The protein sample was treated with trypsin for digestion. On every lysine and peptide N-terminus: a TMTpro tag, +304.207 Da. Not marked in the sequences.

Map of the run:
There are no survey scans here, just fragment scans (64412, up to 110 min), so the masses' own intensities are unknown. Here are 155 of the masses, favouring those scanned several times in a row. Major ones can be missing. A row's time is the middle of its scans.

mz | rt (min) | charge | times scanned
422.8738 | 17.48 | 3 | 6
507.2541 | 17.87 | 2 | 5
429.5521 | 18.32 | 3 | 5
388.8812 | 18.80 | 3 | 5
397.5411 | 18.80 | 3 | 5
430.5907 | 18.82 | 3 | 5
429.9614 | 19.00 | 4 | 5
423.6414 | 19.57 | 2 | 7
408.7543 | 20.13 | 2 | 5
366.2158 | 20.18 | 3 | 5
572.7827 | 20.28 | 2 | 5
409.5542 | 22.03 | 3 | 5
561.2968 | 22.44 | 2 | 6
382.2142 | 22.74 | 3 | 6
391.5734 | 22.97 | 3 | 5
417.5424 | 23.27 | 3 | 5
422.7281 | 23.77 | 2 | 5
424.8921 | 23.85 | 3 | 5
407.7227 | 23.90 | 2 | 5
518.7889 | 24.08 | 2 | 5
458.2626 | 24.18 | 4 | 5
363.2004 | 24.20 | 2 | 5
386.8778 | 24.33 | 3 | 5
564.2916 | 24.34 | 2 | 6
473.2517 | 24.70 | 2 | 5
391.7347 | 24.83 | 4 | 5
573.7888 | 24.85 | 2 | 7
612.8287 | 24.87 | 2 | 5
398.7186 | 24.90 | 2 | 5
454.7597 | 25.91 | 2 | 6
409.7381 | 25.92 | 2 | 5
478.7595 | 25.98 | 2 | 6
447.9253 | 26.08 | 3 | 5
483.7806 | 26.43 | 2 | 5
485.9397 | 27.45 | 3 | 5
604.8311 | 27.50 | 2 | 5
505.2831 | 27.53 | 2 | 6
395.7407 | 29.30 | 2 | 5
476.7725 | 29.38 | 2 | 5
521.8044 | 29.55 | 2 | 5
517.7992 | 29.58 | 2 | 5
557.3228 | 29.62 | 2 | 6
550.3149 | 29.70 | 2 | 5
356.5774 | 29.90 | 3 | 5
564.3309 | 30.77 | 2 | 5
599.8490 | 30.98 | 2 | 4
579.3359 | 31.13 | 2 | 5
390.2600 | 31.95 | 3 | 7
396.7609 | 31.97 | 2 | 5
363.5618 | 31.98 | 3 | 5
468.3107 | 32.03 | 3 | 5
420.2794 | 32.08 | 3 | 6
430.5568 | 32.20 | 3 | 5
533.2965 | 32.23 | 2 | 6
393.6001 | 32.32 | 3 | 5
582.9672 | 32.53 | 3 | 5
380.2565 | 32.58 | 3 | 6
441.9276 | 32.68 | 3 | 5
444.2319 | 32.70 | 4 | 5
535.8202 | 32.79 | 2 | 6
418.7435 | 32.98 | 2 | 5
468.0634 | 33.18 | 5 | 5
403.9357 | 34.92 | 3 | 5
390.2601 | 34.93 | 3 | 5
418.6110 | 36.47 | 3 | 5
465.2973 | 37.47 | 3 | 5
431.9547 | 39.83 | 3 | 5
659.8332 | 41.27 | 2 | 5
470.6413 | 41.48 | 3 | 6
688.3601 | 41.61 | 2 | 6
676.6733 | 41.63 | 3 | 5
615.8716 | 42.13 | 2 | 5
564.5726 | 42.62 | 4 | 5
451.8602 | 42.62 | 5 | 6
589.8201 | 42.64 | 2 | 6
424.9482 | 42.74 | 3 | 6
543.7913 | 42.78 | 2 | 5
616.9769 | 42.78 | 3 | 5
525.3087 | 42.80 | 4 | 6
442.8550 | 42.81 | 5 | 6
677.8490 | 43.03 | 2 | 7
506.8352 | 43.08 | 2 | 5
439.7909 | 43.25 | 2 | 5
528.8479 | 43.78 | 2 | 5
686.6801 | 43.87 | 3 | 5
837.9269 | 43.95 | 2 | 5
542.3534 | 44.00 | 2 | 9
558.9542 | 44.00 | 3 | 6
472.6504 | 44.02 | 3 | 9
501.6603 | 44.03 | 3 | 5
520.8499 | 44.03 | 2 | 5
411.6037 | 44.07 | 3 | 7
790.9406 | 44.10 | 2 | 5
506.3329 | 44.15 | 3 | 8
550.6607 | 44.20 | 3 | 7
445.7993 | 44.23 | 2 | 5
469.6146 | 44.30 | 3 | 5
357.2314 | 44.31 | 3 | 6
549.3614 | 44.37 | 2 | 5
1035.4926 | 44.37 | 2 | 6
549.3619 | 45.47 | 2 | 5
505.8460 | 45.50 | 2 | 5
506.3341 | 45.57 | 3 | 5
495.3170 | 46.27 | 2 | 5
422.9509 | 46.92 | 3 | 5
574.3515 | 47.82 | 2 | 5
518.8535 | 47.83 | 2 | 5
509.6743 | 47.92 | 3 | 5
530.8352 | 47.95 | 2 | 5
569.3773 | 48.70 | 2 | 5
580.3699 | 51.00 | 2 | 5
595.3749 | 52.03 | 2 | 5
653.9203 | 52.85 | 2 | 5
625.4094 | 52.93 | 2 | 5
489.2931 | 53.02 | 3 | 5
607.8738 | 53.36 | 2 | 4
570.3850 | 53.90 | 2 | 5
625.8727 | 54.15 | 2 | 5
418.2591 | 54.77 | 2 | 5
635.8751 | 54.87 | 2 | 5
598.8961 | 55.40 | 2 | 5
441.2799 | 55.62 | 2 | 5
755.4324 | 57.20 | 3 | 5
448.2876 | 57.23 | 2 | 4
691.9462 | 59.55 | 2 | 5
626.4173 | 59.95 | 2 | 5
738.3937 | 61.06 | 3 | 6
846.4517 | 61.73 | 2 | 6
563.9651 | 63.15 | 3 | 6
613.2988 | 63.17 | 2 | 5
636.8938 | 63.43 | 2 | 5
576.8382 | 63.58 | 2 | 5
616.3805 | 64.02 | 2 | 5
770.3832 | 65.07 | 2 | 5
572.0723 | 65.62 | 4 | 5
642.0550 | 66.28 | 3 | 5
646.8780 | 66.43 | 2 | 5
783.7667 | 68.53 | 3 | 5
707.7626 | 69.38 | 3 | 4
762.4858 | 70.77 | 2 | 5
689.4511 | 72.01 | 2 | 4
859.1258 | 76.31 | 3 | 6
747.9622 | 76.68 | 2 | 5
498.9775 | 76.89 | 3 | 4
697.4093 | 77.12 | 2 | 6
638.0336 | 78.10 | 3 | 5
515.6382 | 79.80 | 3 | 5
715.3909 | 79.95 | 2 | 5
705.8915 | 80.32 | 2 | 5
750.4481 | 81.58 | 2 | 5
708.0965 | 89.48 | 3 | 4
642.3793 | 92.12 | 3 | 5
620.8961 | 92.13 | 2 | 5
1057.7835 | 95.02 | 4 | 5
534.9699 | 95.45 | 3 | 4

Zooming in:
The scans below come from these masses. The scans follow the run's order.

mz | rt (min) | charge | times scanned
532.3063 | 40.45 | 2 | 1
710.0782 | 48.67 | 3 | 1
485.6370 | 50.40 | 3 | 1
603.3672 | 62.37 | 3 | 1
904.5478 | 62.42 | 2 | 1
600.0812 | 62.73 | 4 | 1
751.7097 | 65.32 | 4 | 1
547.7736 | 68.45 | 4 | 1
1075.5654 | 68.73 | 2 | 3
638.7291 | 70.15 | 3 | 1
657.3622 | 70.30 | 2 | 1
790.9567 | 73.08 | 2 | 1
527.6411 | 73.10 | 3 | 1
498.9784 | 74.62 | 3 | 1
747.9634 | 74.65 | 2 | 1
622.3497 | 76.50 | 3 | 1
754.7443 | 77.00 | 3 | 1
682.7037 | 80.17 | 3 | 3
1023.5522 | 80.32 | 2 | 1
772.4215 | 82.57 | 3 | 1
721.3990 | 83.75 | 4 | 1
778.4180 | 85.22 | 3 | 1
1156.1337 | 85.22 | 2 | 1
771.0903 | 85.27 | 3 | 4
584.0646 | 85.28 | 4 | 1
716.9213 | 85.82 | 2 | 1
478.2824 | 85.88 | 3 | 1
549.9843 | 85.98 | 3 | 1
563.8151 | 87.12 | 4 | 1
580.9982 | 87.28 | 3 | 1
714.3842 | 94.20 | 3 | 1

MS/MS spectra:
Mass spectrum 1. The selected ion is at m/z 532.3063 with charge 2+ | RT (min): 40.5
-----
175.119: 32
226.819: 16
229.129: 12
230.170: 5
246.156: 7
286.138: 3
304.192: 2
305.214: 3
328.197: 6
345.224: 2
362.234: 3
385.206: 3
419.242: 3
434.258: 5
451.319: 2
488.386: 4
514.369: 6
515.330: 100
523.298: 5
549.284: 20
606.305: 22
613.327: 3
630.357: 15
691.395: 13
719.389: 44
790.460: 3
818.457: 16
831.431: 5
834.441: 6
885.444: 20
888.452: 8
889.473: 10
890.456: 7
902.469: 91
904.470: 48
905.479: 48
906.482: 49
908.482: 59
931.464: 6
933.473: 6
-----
Peak assignments:
m/z 515.330: y5
m/z 719.389: b4
m/z 175.119: y1
m/z 606.305: b3
m/z 549.284: b2
m/z 818.457: b5
m/z 630.357: y6
m/z 691.395: a4
m/z 229.129: y2-NH3
m/z 246.156: y2
m/z 328.197: y3-NH3
m/z 434.258: b1
m/z 523.298: prec-H2O^2+
m/z 305.214: tag ion
m/z 286.138: internal-DGL
m/z 385.206: internal-DGLV
m/z 790.460: a5
m/z 613.327: y6-NH3
m/z 345.224: y3
Assignment: EDGLVAR (firm)

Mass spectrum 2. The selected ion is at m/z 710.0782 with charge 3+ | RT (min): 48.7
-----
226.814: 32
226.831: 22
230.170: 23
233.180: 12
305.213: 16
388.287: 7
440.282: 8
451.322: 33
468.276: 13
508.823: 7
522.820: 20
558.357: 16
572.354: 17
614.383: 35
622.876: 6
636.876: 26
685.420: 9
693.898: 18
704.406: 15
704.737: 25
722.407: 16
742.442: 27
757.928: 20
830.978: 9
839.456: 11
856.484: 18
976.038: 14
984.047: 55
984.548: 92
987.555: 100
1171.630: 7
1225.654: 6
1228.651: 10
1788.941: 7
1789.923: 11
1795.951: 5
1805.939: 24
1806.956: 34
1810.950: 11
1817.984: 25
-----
Peak assignments:
m/z 614.383: y2
m/z 451.322: y1
m/z 742.442: y4
m/z 636.876: b6^2+
m/z 704.737: prec-NH3^3+ 13C
m/z 757.928: b9^2+
m/z 522.820: b4^2+
m/z 856.484: y5
m/z 693.898: b7^2+
m/z 572.354: b5^2+
m/z 722.407: b8^2+
m/z 305.213: tag ion
m/z 704.406: prec-NH3^3+
m/z 468.276: b1
m/z 839.456: b10^2+
m/z 1228.651: y9
m/z 830.978: y10^2+
m/z 685.420: y3
m/z 440.282: a1
m/z 1171.630: y8
Assignment: YKGSVENGAYK (firm)

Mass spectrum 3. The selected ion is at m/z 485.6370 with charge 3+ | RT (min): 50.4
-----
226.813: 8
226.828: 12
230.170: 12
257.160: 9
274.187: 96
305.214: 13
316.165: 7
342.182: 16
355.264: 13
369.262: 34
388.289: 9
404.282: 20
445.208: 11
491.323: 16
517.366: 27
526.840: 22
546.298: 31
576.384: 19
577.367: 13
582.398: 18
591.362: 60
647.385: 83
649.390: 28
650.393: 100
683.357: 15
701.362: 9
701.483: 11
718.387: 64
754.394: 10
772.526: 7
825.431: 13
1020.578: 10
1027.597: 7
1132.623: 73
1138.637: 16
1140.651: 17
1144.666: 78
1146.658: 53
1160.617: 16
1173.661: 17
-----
Peak assignments:
m/z 274.187: y2
m/z 718.387: y6
m/z 591.362: b5^2+
m/z 369.262: b1^2+
m/z 526.840: b4^2+
m/z 491.323: b3^2+
m/z 305.214: tag ion
m/z 445.208: internal-PFAE
m/z 257.160: y2-NH3
m/z 701.362: y6-NH3
m/z 316.165: internal-PFA
Assignment: KPFAEVR (tentative)
Likely also present: VIIAAHGNSLR [z=3] - b2 517.366, y5 546.298, y6 683.357, b4 701.483, y7 754.394, b5 772.526, y8 825.431

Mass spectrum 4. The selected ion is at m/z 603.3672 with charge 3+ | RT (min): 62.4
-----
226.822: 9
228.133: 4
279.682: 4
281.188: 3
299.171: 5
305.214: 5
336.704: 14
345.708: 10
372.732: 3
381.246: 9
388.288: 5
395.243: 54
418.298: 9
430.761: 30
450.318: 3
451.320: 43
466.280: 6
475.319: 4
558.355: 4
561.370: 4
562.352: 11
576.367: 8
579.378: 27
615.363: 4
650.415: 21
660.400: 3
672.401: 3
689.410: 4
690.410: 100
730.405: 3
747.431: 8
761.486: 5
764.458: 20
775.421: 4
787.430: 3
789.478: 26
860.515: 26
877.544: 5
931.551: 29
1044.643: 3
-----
Peak assignments:
m/z 690.410: b4
m/z 451.320: y1
m/z 430.761: y5-NH3^2+
m/z 931.551: b7
m/z 579.378: y2
m/z 789.478: b5
m/z 860.515: b6
m/z 650.415: y3
m/z 764.458: y4
m/z 562.352: y2-NH3
m/z 418.298: b1
m/z 576.367: b3
m/z 747.431: y4-NH3
m/z 466.280: y6-NH3^2+
m/z 305.214: tag ion
m/z 299.171: internal-ALN
m/z 761.486: a5
m/z 877.544: y5
m/z 558.355: b3-H2O
m/z 228.133: internal-LN
m/z 475.319: b2
m/z 561.370: y2-H2O
m/z 1044.643: b8
m/z 672.401: b4-H2O
Assignment: IGTNVAALNAQK (firm)

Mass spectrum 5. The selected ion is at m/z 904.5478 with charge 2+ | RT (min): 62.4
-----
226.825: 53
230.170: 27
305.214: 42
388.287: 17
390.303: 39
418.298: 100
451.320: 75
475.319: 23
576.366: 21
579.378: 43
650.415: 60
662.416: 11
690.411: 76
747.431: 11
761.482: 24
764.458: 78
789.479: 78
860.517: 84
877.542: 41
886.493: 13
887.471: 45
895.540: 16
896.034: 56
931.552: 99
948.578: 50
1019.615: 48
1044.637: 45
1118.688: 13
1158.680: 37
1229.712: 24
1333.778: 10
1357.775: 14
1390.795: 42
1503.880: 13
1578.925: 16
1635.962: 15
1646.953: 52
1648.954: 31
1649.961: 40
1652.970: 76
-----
Same neutral mass as scan 4, in a different charge state and at about the same time. The peaks in common include scan 4's b6, b7, b8, y1, y2, y3, y4 and y5.
Peak assignments:
m/z 418.298: b1
m/z 931.552: b7
m/z 860.517: b6
m/z 764.458: y4
m/z 789.479: b5
m/z 690.411: b4
m/z 451.320: y1
m/z 650.415: y3
m/z 896.034: prec-NH3^2+
m/z 948.578: y6
m/z 1019.615: y7
m/z 1044.637: b8
m/z 579.378: y2
m/z 305.214: tag ion
m/z 1390.795: y11
m/z 877.542: y5
m/z 390.303: a1
m/z 1158.680: b9
m/z 761.482: a5
m/z 1229.712: b10
m/z 475.319: b2
m/z 576.366: b3
m/z 895.540: prec-H2O^2+
m/z 1357.775: b11
m/z 1118.688: y8
m/z 747.431: y4-NH3
m/z 662.416: a4
m/z 1333.778: y10
Assignment: IGTNVAALNAQK (firm)

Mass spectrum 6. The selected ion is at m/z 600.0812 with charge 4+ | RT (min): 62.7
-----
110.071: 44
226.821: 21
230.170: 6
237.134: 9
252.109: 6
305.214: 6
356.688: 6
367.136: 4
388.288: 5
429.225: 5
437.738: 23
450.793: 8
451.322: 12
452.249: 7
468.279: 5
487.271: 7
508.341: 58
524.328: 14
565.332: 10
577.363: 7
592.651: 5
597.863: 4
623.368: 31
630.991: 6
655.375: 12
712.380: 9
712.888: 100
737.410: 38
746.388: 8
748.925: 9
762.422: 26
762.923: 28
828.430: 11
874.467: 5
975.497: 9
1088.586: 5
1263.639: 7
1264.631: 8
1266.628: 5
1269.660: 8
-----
Peak assignments:
m/z 712.888: b6^2+
m/z 508.341: y2
m/z 110.071: Imm-H
m/z 737.410: y4
m/z 623.368: y3
m/z 762.923: b7^2+ 13C
m/z 762.422: b7^2+
m/z 437.738: y5^2+
m/z 524.328: b3^2+
m/z 655.375: b5^2+
m/z 451.322: y1
m/z 237.134: internal-VH
m/z 450.793: b2^2+
m/z 487.271: y6^2+
m/z 252.109: internal-HN
m/z 305.214: tag ion
m/z 468.279: b1
m/z 874.467: y5
m/z 429.225: y5-NH3^2+
m/z 597.863: b4^2+
m/z 367.136: internal-HNN(deam)
Assignment: YKFFDDVHNN(deam)GK (firm)

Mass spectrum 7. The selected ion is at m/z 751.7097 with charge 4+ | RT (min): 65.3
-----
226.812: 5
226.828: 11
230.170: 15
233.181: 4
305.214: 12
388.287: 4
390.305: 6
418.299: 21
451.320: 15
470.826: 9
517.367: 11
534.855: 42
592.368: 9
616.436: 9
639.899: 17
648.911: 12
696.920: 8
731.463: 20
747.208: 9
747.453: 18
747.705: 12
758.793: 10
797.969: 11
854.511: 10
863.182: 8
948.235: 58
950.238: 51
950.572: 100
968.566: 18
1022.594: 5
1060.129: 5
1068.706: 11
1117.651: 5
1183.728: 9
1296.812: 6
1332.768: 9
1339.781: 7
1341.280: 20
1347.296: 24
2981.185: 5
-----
Peak assignments:
m/z 534.855: y5^2+
m/z 418.299: b1
m/z 731.463: b4
m/z 968.566: b12^2+
m/z 747.453: prec-H2O^4+ 13C
m/z 639.899: b6^2+
m/z 451.320: y1
m/z 305.214: tag ion
m/z 747.705: prec-H2O^4+ 13C2
m/z 648.911: y7^2+
m/z 517.367: b2
m/z 797.969: b9^2+
m/z 1068.706: y5
m/z 854.511: b10^2+
m/z 470.826: y3^2+
m/z 1183.728: y6
m/z 592.368: y6^2+
m/z 747.208: prec-H2O^4+
m/z 616.436: b3
m/z 696.920: b7^2+
m/z 390.305: a1
m/z 1296.812: y7
Assignment: IVVDKDNTTIIDGAGKK (firm)

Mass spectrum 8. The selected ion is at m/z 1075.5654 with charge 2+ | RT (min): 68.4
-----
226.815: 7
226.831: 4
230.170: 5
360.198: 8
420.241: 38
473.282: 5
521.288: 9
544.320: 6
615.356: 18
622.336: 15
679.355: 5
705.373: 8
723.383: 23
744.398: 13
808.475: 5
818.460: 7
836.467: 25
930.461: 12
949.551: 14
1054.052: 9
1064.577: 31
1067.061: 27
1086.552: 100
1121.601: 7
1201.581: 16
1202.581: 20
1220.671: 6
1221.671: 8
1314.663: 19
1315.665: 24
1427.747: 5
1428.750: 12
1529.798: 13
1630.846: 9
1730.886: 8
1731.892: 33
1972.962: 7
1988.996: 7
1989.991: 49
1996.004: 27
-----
Peak assignments:
m/z 1086.552: y11
m/z 420.241: b1
m/z 1064.577: b7
m/z 1067.061: prec-NH3^2+
m/z 836.467: b5
m/z 1315.665: y13 13C
m/z 723.383: b4
m/z 1202.581: y12 13C
m/z 1314.663: y13
m/z 615.356: y6
m/z 1201.581: y12
m/z 622.336: b3
m/z 949.551: b6
m/z 744.398: y7
m/z 930.461: y9
m/z 521.288: b2
m/z 705.373: b4-H2O
m/z 1730.886: y17
m/z 1221.671: b9 13C
m/z 360.198: y3
m/z 818.460: b5-H2O
m/z 1121.601: b8
m/z 1220.671: b9
m/z 544.320: y5
m/z 808.475: a5
m/z 1427.747: y14
m/z 473.282: y4
Assignment: DTTTIIDGVGEEAAIQGR (firm)

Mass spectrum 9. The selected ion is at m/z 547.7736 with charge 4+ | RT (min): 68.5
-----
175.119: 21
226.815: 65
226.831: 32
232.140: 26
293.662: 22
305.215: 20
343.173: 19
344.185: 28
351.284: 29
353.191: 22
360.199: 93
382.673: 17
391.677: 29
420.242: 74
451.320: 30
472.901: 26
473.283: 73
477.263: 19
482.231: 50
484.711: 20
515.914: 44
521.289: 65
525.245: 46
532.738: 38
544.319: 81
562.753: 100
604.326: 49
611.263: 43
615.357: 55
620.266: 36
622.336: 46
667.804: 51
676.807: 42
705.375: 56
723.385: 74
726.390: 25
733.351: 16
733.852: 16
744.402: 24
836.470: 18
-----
Against scan 8, the neutral mass is about 37.95 Da heavier. Recurring here: that scan's b2, b3, b4, b5, y3, y4, y5 and y6.
Peak assignments:
m/z 562.753: y11^2+
m/z 360.199: y3
m/z 544.319: y5
m/z 420.242: b1
m/z 723.385: b4
m/z 473.283: y4
m/z 521.289: b2
m/z 705.375: b4-H2O
m/z 615.357: y6
m/z 667.804: y13-H2O^2+
m/z 604.326: b3-H2O
m/z 622.336: b3
m/z 611.263: y12-H2O^2+
m/z 676.807: y13^2+
m/z 620.266: y12^2+
m/z 391.677: y7^2+
m/z 232.140: y2
m/z 175.119: y1
m/z 484.711: y9^2+
m/z 305.215: tag ion
m/z 343.173: y3-NH3
m/z 836.470: b5
m/z 382.673: y7-H2O^2+
m/z 733.852: y14^2+ 13C
m/z 733.351: y14^2+
Assignment: DTTTIIDGVGEEAAIQGR + a calcium ion in place of two protons (+37.947 Da) (site open) (good)

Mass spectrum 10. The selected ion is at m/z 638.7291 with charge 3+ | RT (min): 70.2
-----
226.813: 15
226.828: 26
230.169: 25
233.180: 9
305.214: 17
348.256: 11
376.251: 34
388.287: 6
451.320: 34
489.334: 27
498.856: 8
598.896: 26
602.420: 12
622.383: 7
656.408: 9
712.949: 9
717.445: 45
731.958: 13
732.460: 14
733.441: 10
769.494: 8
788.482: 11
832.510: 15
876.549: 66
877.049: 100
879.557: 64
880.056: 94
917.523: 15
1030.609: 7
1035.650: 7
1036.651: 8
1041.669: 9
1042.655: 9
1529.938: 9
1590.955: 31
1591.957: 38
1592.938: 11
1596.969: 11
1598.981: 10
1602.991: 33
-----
Peak assignments:
m/z 451.320: y1
m/z 305.214: tag ion
m/z 832.510: b5
m/z 733.441: b4
m/z 1042.655: b7
m/z 622.383: y3
Assignment: SEIVVPLIHNGK (good)
Likely also present: ALLDAELKK [z=3] - b2 489.334, b3 602.420, b4 717.445, b5 788.482, b6 917.523, b7 1030.609

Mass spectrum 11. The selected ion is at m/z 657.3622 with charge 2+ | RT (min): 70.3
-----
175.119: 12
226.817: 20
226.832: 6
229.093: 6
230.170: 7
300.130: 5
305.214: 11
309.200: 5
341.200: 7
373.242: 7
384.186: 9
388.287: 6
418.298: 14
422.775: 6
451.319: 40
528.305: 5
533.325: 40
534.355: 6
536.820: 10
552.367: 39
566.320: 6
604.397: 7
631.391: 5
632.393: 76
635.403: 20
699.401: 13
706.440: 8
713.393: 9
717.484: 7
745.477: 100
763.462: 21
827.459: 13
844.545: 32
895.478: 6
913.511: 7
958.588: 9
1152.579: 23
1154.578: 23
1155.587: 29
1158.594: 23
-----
Peak assignments:
m/z 175.119: y1
m/z 305.214: tag ion
m/z 713.393: b3
m/z 384.186: y3-NH3
m/z 913.511: b5
m/z 566.320: b2
Assignment: NFFLSPER (good)
Likely also present: IDVLVNNAGAM(ox)TK [z=3] - y1 451.319, b2 533.325, y2 552.367, b3 632.393, y3 699.401, b4 745.477, y5 827.459, b5 844.545, b6 958.588

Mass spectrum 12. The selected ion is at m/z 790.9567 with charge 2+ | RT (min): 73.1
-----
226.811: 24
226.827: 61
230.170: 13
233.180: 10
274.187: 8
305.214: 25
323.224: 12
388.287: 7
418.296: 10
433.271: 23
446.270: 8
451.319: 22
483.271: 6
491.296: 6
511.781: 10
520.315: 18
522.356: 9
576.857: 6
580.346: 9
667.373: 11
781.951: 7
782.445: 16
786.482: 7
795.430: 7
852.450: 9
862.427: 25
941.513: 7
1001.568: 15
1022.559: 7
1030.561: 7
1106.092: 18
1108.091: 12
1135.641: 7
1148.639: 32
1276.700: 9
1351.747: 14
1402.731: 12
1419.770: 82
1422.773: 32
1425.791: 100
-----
Peak assignments:
m/z 1148.639: y12
m/z 305.214: tag ion
m/z 433.271: b1
m/z 782.445: prec-NH3^2+
m/z 1001.568: y11
m/z 580.346: b2
m/z 852.450: b6
m/z 446.270: y4
m/z 1022.559: b8
m/z 1135.641: b9
m/z 795.430: b5
m/z 781.951: prec-H2O^2+
m/z 786.482: y8
Assignment: QFGGTGLGLALSR (firm)

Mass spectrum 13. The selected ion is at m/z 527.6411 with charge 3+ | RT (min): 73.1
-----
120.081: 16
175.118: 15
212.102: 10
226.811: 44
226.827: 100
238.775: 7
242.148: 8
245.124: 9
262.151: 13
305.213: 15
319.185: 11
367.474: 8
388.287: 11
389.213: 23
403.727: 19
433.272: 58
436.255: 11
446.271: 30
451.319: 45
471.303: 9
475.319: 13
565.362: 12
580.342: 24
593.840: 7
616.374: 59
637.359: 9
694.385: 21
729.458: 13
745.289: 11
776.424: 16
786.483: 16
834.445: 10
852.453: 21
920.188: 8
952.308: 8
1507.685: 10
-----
The same neutral mass as scan 12, in a different charge state and at about the same time. Recurring here: scan 12's b1, b2, b6, y4 and y8.
Peak assignments:
m/z 616.374: y6
m/z 433.272: b1
m/z 446.271: y4
m/z 580.342: b2
m/z 694.385: b4
m/z 852.453: b6
m/z 786.483: y8
m/z 120.081: Imm-F
m/z 305.213: tag ion
m/z 175.118: y1
m/z 262.151: y2
m/z 729.458: y7
m/z 834.445: b6-H2O
m/z 637.359: b3
m/z 245.124: y2-NH3
m/z 242.148: internal-GLA
Assignment: QFGGTGLGLALSR (firm)

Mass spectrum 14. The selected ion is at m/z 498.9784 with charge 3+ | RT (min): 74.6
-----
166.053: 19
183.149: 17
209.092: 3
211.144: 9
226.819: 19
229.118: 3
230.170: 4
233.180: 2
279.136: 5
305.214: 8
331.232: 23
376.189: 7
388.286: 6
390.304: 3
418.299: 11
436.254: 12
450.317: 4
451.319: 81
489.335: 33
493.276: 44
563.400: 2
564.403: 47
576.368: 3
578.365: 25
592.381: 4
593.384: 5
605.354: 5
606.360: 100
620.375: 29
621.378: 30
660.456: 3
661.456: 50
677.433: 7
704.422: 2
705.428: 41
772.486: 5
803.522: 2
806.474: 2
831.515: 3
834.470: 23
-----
Peak assignments:
m/z 606.360: b3
m/z 451.319: y1
m/z 661.456: y3
m/z 564.403: y2
m/z 493.276: b2
m/z 705.428: b4
m/z 578.365: a3
m/z 834.470: b5
m/z 331.232: y3^2+
m/z 183.149: internal-PL-CO
m/z 436.254: b1
m/z 211.144: internal-PL
m/z 305.214: tag ion
m/z 677.433: a4
m/z 772.486: y4-H2O
m/z 229.118: internal-VE
m/z 806.474: a5
Assignment: MGLVEPLK (firm)

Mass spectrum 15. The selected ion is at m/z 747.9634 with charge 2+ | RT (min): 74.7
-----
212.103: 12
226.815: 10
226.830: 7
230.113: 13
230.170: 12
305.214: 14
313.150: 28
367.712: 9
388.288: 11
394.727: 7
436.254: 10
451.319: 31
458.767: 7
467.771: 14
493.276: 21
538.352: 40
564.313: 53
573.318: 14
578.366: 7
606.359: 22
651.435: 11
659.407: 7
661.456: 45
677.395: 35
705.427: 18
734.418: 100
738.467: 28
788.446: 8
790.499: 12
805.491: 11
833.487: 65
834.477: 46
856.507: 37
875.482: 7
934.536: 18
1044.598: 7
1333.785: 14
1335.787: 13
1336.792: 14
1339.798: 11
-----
The same neutral mass as scan 14, at another charge and at about the same time. The peaks in common include that scan's b1, b2, b3, b4, b5, y1 and y3.
Peak assignments:
m/z 834.477: b5
m/z 661.456: y3
m/z 451.319: y1
m/z 606.359: b3
m/z 493.276: b2
m/z 705.427: b4
m/z 305.214: tag ion
m/z 790.499: y4
m/z 436.254: b1
m/z 1044.598: b7
m/z 578.366: a3
Assignment: MGLVEPLK (firm)
Likely also present: GMALGVTQTLPEKESVSLSK [z=4] - y2 538.352, b3 564.313, y3 651.435, b4 677.395, b5 734.418, y4 738.467, b6 833.487, b7 934.536

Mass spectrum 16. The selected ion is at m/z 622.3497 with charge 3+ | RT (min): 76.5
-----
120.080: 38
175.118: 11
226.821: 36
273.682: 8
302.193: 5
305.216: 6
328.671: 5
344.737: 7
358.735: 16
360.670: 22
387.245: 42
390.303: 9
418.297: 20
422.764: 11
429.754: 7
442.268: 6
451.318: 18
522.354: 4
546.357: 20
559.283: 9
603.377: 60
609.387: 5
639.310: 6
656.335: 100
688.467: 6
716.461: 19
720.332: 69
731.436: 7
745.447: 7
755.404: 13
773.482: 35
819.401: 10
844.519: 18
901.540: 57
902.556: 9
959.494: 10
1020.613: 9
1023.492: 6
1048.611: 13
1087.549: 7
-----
Peak assignments:
m/z 603.377: b3
m/z 901.540: b7
m/z 120.080: Imm-F
m/z 773.482: b5
m/z 418.297: b1
m/z 546.357: b2
m/z 716.461: b4
m/z 844.519: b6
m/z 1048.611: b8
m/z 175.118: y1
m/z 390.303: a1
m/z 1020.613: a8
m/z 688.467: a4
m/z 305.216: tag ion
Assignment: IQGLGAGFIPSVMDR (firm)

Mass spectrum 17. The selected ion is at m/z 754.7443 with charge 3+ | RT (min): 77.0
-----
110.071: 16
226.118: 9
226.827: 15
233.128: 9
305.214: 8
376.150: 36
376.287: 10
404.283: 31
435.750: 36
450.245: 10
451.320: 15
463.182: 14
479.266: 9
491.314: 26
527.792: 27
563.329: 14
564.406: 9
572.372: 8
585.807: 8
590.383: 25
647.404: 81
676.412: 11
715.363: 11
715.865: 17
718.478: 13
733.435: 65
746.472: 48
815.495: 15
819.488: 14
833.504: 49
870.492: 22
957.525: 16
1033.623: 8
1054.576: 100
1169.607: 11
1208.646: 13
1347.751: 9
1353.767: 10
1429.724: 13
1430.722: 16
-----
Peak assignments:
m/z 1054.576: y9
m/z 647.404: b4
m/z 733.435: y6
m/z 833.504: b6
m/z 746.472: b5
m/z 435.750: y7^2+
m/z 376.150: internal-PYD
m/z 404.283: b1
m/z 527.792: y9^2+
m/z 491.314: b2
m/z 590.383: b3
m/z 870.492: y7
m/z 715.865: y12^2+ 13C
m/z 110.071: Imm-H
m/z 957.525: y8
m/z 1430.722: y12 13C
m/z 815.495: b6-H2O
m/z 463.182: internal-SPYD
m/z 563.329: y4
m/z 1208.646: b9
m/z 718.478: a5
m/z 1429.724: y12
m/z 715.363: y12^2+
m/z 1169.607: y10
m/z 676.412: y5
m/z 376.287: a1
m/z 450.245: y3
m/z 479.266: y8^2+
m/z 572.372: b3-H2O
m/z 305.214: tag ion
Assignment: VSVGVSPYDPSHGLIQFR (firm)

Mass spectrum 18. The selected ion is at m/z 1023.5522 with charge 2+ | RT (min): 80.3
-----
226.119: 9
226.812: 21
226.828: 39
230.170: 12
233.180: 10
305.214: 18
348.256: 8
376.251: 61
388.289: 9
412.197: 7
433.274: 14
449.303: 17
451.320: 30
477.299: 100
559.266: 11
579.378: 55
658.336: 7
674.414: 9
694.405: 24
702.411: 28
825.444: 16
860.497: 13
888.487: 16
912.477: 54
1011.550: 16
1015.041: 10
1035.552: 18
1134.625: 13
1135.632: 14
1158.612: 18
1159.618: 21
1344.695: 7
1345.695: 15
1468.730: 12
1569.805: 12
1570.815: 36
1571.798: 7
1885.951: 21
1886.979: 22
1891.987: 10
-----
Peak assignments:
m/z 477.299: b2
m/z 376.251: b1
m/z 579.378: y2
m/z 912.477: y5
m/z 451.320: y1
m/z 702.411: b4
m/z 694.405: y3
m/z 1159.618: y7 13C
m/z 305.214: tag ion
m/z 1158.612: y7
m/z 1035.552: b6
m/z 449.303: a2
m/z 1011.550: y6
m/z 888.487: b5
m/z 825.444: y4
m/z 1135.632: b7 13C
m/z 860.497: a5
m/z 1134.625: b7
m/z 1569.805: y10
m/z 559.266: internal-PQWF
m/z 1015.041: prec-NH3^2+
m/z 226.119: internal-PQ
m/z 674.414: a4
m/z 348.256: a1
m/z 658.336: internal-PQWFV
m/z 1344.695: y8
m/z 412.197: internal-PQW
Assignment: ATPQWFVSMDQK (firm)

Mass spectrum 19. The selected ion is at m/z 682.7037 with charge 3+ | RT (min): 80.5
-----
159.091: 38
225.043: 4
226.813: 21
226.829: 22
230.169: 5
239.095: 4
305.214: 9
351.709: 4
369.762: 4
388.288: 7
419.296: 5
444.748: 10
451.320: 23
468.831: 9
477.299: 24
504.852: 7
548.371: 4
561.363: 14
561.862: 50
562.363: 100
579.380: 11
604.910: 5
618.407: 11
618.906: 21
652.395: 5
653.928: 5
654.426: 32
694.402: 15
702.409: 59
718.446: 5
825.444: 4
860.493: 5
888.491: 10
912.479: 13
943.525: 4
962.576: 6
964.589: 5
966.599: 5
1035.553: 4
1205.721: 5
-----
The same neutral mass as scan 18, in a different charge state and at about the same time. Recurring here: that scan's b4, b5, b6, y1, y2, y3, y4 and y5.
Peak assignments:
m/z 702.409: b4
m/z 159.091: Imm-W
m/z 477.299: b2
m/z 451.320: y1
m/z 694.402: y3
m/z 912.479: y5
m/z 579.380: y2
m/z 888.491: b5
m/z 305.214: tag ion
m/z 860.493: a5
m/z 825.444: y4
m/z 1035.553: b6
Assignment: ATPQWFVSMDQK (firm)

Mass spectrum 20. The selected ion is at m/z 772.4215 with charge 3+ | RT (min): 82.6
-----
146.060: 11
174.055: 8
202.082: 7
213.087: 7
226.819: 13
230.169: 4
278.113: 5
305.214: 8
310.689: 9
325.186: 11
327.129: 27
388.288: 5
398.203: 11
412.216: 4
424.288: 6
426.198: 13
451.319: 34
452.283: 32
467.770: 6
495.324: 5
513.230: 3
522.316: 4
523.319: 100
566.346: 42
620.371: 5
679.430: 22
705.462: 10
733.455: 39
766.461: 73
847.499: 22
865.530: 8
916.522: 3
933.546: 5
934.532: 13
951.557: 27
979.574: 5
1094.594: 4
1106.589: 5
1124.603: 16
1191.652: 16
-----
Peak assignments:
m/z 523.319: b2
m/z 766.461: y4
m/z 566.346: y2
m/z 733.455: b4
m/z 451.319: y1
m/z 452.283: b1
m/z 327.129: internal-PDN
m/z 679.430: y3
m/z 847.499: b5
m/z 1124.603: b7
m/z 1191.652: y8
m/z 934.532: b6
m/z 426.198: internal-PDNV
m/z 325.186: internal-PLN
m/z 705.462: a4
m/z 865.530: y5
m/z 305.214: tag ion
m/z 213.087: internal-PD
m/z 202.082: internal-NS
m/z 424.288: a1
m/z 1106.589: b7-H2O
m/z 278.113: internal-SW(kyn)
m/z 979.574: y6
m/z 495.324: a2
m/z 620.371: b3
m/z 412.216: internal-PLNS
m/z 1094.594: y7
m/z 916.522: b6-H2O
m/z 513.230: internal-PDNVS
Assignment: FAPLNSW(kyn)PDNVSLDK (good)

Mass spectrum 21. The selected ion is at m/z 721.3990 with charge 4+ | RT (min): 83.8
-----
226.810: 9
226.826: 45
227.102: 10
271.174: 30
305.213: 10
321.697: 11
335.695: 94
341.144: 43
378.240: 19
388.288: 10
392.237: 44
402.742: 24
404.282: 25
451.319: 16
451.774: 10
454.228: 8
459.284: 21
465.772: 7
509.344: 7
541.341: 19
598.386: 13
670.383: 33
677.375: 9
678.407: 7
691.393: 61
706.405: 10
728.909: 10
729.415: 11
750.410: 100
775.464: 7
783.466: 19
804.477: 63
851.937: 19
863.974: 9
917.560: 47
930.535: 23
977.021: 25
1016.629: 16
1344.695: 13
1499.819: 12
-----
Peak assignments:
m/z 750.410: y10^2+
m/z 335.695: b3^2+
m/z 392.237: b4^2+
m/z 341.144: internal-PEN
m/z 670.383: b3
m/z 271.174: b2^2+
m/z 977.021: y14^2+
m/z 404.282: b1
m/z 930.535: b5
m/z 541.341: b2
m/z 783.466: b4
m/z 451.319: y1
m/z 1499.819: y10
m/z 305.213: tag ion
m/z 227.102: internal-PE
m/z 677.375: y3-H2O
m/z 863.974: y12^2+
m/z 454.228: internal-PENI
m/z 465.772: b5^2+
Assignment: VHEIFPENIPAFVSFRDEK (good)

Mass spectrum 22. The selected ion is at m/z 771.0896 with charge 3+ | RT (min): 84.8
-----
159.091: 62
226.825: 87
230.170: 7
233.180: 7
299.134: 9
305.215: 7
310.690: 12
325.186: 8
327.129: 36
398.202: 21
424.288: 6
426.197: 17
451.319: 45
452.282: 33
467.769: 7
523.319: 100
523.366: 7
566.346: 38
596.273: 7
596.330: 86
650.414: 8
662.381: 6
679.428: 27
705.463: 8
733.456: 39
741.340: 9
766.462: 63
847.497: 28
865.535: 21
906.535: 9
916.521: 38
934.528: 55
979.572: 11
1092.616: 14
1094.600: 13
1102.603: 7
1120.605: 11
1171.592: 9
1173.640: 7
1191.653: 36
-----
Compared with scan 20, this peptide measures about 4.00 Da lighter. Recurring here: scan 20's y1, y2, y3, y4, y5, y6, y7 and y8. Shifted by that mass: that scan's b7 to 1120.605.
Peak assignments:
m/z 523.319: b2
m/z 596.330: y8^2+
m/z 766.462: y4
m/z 159.091: Imm-W
m/z 934.528: b6
m/z 451.319: y1
m/z 733.456: b4
m/z 566.346: y2
m/z 916.521: b6-H2O
m/z 327.129: internal-PDN
m/z 1191.653: y8
m/z 452.282: b1
m/z 847.497: b5
m/z 679.428: y3
m/z 865.535: y5
m/z 426.197: internal-PDNV
m/z 1092.616: a7
m/z 1094.600: y7
m/z 979.572: y6
m/z 1120.605: b7
m/z 906.535: a6
m/z 705.463: a4
m/z 325.186: internal-PLN
m/z 1102.603: b7-H2O
m/z 1173.640: y8-H2O
m/z 305.215: tag ion
m/z 424.288: a1
Assignment: FAPLNSWPDNVSLDK (firm)

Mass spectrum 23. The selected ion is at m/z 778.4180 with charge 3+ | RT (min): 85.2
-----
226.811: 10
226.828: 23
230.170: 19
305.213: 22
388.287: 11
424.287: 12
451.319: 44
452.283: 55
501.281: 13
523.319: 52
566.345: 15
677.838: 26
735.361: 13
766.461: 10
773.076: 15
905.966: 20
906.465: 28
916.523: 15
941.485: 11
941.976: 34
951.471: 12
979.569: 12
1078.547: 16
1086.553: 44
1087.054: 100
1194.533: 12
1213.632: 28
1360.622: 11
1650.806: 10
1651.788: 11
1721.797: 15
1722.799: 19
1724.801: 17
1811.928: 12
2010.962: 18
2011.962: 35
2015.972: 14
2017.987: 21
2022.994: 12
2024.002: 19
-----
Relative to scan 22, this peptide measures about 21.99 Da heavier. Shared peaks include that scan's b1, b2, y1, y2, y4 and y6. Moved by the same mass: scan 22's y8 to 1213.632.
Peak assignments:
m/z 452.283: b1
m/z 523.319: b2
m/z 451.319: y1
m/z 906.465: y13^2+ 13C
m/z 1213.632: y8
m/z 305.213: tag ion
m/z 905.966: y13^2+
m/z 916.523: b6-H2O
m/z 566.345: y2
m/z 735.361: y10-NH3^2+
m/z 424.287: a1
m/z 979.569: y6
m/z 941.485: y14^2+
m/z 766.461: y4
Assignment: FAPLNSWPDNVSLDK and a sodium ion in place of a proton (+21.982 Da), position not fixed by the fragments (good)

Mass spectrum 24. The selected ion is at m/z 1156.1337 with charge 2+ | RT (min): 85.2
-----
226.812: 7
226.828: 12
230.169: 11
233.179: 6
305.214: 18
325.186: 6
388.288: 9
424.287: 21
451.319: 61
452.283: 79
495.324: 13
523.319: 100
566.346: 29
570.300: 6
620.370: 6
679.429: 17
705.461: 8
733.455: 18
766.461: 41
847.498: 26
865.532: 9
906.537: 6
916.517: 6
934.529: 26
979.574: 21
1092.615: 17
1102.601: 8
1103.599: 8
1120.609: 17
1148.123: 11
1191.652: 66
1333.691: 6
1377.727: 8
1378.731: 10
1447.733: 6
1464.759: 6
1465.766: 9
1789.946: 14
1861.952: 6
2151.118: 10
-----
Same neutral mass as scan 22, in a different charge state and at about the same time. Shared peaks include scan 22's b7, y1, y2, y3, y4, y5, y6 and y8.
Peak assignments:
m/z 523.319: b2
m/z 452.283: b1
m/z 1191.652: y8
m/z 451.319: y1
m/z 766.461: y4
m/z 566.346: y2
m/z 934.529: b6
m/z 847.498: b5
m/z 424.287: a1
m/z 979.574: y6
m/z 733.455: b4
m/z 305.214: tag ion
m/z 679.429: y3
m/z 1120.609: b7
m/z 1092.615: a7
m/z 495.324: a2
m/z 1378.731: y9 13C
m/z 865.532: y5
m/z 1465.766: y10 13C
m/z 1103.599: b7-H2O 13C
m/z 1102.601: b7-H2O
m/z 705.461: a4
m/z 1377.727: y9
m/z 916.517: b6-H2O
m/z 906.537: a6
m/z 1464.759: y10
m/z 325.186: internal-PLN
m/z 1447.733: y10-NH3
m/z 620.370: b3
Assignment: FAPLNSWPDNVSLDK (firm)

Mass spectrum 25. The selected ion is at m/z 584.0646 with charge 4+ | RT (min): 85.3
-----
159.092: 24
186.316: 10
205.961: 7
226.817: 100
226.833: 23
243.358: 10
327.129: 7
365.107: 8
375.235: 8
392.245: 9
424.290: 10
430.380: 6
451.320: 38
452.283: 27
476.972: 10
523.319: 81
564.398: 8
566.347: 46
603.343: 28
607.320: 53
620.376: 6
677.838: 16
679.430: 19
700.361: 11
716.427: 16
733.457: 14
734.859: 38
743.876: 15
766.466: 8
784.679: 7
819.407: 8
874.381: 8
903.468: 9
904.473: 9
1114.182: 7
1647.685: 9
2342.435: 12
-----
The same neutral mass as scan 23, in a different charge state and at about the same time. Recurring here: that scan's b1, b2, y1, y2 and y4.
Peak assignments:
m/z 523.319: b2
m/z 607.320: y8^2+
m/z 566.347: y2
m/z 451.320: y1
m/z 452.283: b1
m/z 159.092: Imm-W
m/z 679.430: y3
m/z 743.876: y10^2+
m/z 733.457: b4
m/z 700.361: y9^2+
m/z 424.290: a1
m/z 766.466: y4
m/z 620.376: b3
Assignment: FAPLNSWPDNVSLDK with a sodium ion in place of a proton (+21.982 Da); the site is not settled (good)

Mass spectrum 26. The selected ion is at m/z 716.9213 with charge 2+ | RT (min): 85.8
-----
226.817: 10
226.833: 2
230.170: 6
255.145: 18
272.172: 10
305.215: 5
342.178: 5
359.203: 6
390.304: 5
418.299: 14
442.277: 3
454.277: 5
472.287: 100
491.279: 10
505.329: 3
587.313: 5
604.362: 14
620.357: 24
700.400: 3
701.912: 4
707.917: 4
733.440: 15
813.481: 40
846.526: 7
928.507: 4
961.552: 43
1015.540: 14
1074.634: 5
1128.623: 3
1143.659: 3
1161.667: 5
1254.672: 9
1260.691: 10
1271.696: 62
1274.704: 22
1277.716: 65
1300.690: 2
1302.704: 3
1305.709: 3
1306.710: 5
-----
Peak assignments:
m/z 472.287: y4
m/z 961.552: b6
m/z 813.481: y7
m/z 620.357: b3
m/z 255.145: y2-NH3
m/z 733.440: b4
m/z 1015.540: y9
m/z 418.299: b1
m/z 272.172: y2
m/z 846.526: b5
m/z 359.203: y3
m/z 1074.634: b7
m/z 587.313: y5
m/z 305.215: tag ion
m/z 454.277: y4-H2O
m/z 342.178: y3-NH3
m/z 390.304: a1
m/z 1161.667: b8
m/z 928.507: y8
m/z 707.917: prec-H2O^2+
m/z 700.400: y6
m/z 505.329: b2
m/z 1143.659: b8-H2O
Assignment: LSDLLDLSPR (firm)

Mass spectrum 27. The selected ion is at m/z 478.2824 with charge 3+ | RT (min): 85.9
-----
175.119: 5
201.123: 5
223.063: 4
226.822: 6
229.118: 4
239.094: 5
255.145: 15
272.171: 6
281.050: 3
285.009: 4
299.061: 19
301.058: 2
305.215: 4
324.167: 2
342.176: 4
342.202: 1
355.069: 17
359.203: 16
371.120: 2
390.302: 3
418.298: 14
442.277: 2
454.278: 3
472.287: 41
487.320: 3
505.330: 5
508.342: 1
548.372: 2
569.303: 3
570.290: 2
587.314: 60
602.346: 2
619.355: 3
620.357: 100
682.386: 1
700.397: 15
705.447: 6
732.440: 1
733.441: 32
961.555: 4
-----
Same neutral mass as scan 26, in a different charge state and at about the same time. The peaks in common include scan 26's b3, b4, b6, y2, y3, y4, y5 and y6.
Peak assignments:
m/z 620.357: b3
m/z 587.314: y5
m/z 472.287: y4
m/z 733.441: b4
m/z 359.203: y3
m/z 255.145: y2-NH3
m/z 700.397: y6
m/z 418.298: b1
m/z 705.447: a4
m/z 272.171: y2
m/z 201.123: internal-LS
m/z 505.330: b2
m/z 175.119: y1
m/z 229.118: internal-DL
m/z 961.555: b6
m/z 305.215: tag ion
m/z 342.176: y3-NH3
m/z 454.278: y4-H2O
m/z 569.303: y5-H2O
m/z 487.320: b2-H2O
m/z 390.302: a1
m/z 602.346: b3-H2O
m/z 570.290: y5-NH3
m/z 682.386: y6-H2O
m/z 342.202: internal-DLL
Assignment: LSDLLDLSPR (firm)

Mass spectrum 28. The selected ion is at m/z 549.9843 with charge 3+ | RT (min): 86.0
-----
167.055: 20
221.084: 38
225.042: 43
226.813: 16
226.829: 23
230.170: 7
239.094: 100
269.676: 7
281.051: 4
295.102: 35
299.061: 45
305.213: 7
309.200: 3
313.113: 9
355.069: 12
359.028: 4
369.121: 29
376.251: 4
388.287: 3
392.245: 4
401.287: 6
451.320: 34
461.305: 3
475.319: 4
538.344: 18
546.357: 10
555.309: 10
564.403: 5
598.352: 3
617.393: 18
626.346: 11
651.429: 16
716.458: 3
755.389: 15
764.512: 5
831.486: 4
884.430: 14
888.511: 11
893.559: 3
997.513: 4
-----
Peak assignments:
m/z 538.344: y4
m/z 651.429: y5
m/z 755.389: b4
m/z 884.430: b5
m/z 626.346: b3
m/z 555.309: b2
m/z 305.213: tag ion
m/z 269.676: y4^2+
m/z 401.287: y3
m/z 764.512: y6
m/z 997.513: b6
m/z 392.245: b1
m/z 893.559: y7
m/z 598.352: a3
Assignment: SYAEEILHLIR (firm)

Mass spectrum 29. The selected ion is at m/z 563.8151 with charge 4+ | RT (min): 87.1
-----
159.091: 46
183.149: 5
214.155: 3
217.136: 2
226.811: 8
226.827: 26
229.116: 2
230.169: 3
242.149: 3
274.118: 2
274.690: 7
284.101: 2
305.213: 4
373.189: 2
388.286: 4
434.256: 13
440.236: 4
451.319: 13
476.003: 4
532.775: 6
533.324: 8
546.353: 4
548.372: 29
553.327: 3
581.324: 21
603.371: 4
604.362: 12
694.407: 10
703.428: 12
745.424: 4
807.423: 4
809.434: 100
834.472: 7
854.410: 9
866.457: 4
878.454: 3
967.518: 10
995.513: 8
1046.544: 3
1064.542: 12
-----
Peak assignments:
m/z 604.362: b3
m/z 703.428: b4
m/z 1064.542: y9
m/z 854.410: y7
m/z 533.324: b2
m/z 834.472: b5
m/z 532.775: y9^2+
m/z 440.236: y3
m/z 305.213: tag ion
m/z 1046.544: y9-H2O
Assignment: LN(deam)AVMIQIPIGLEDQHR (good)

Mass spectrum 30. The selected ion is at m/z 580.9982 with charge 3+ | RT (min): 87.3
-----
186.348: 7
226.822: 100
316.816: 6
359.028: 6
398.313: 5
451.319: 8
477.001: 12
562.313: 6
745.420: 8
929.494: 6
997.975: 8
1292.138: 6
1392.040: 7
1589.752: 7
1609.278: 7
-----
Peak assignments: no ion series assigned
Assignment: unknown

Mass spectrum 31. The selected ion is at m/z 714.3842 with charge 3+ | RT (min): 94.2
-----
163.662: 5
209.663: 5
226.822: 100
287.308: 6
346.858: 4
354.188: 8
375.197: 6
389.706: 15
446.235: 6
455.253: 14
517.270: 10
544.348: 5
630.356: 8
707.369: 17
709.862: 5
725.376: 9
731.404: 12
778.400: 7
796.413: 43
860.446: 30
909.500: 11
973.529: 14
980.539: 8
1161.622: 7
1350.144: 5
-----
Peak assignments:
m/z 796.413: b5
m/z 860.446: y8
m/z 707.369: b4-H2O
m/z 973.529: y9
m/z 731.404: y7
m/z 909.500: b6
m/z 517.270: y5
m/z 725.376: b4
m/z 980.539: b7
m/z 630.356: y6
m/z 778.400: b5-H2O
m/z 375.197: y3
m/z 446.235: y4
Assignment: EGFSALASTIETLAAAER (firm)

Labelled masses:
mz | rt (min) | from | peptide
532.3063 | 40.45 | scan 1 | EDGLVAR
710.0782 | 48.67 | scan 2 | YKGSVENGAYK
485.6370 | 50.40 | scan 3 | KPFAEVR (uncertain)
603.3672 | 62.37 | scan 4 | IGTNVAALNAQK
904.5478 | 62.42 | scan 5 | IGTNVAALNAQK
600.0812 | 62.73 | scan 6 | YKFFDDVHNN(deam)GK
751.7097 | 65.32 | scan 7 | IVVDKDNTTIIDGAGKK
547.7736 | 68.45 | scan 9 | DTTTIIDGVGEEAAIQGR, carrying a calcium ion in place of two protons (+37.947 Da) at an undetermined site
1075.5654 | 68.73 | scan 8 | DTTTIIDGVGEEAAIQGR
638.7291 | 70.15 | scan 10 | SEIVVPLIHNGK
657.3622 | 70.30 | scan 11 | NFFLSPER
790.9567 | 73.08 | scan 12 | QFGGTGLGLALSR
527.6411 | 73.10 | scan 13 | QFGGTGLGLALSR
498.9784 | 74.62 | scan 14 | MGLVEPLK
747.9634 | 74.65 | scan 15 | MGLVEPLK
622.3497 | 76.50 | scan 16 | IQGLGAGFIPSVMDR
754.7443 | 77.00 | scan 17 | VSVGVSPYDPSHGLIQFR
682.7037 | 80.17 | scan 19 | ATPQWFVSMDQK
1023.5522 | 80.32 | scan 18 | ATPQWFVSMDQK
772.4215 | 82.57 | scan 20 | FAPLNSW(kyn)PDNVSLDK
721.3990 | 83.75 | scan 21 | VHEIFPENIPAFVSFRDEK
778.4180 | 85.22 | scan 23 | FAPLNSWPDNVSLDK and a sodium ion in place of a proton (+21.982 Da), position not fixed by the fragments
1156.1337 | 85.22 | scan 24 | FAPLNSWPDNVSLDK
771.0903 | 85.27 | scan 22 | FAPLNSWPDNVSLDK
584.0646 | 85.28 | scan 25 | FAPLNSWPDNVSLDK plus a sodium ion in place of a proton (+21.982 Da), site not determined
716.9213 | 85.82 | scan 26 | LSDLLDLSPR
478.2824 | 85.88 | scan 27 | LSDLLDLSPR
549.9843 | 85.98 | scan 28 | SYAEEILHLIR
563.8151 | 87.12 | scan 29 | LN(deam)AVMIQIPIGLEDQHR
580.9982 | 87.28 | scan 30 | unknown
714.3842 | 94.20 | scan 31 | EGFSALASTIETLAAAER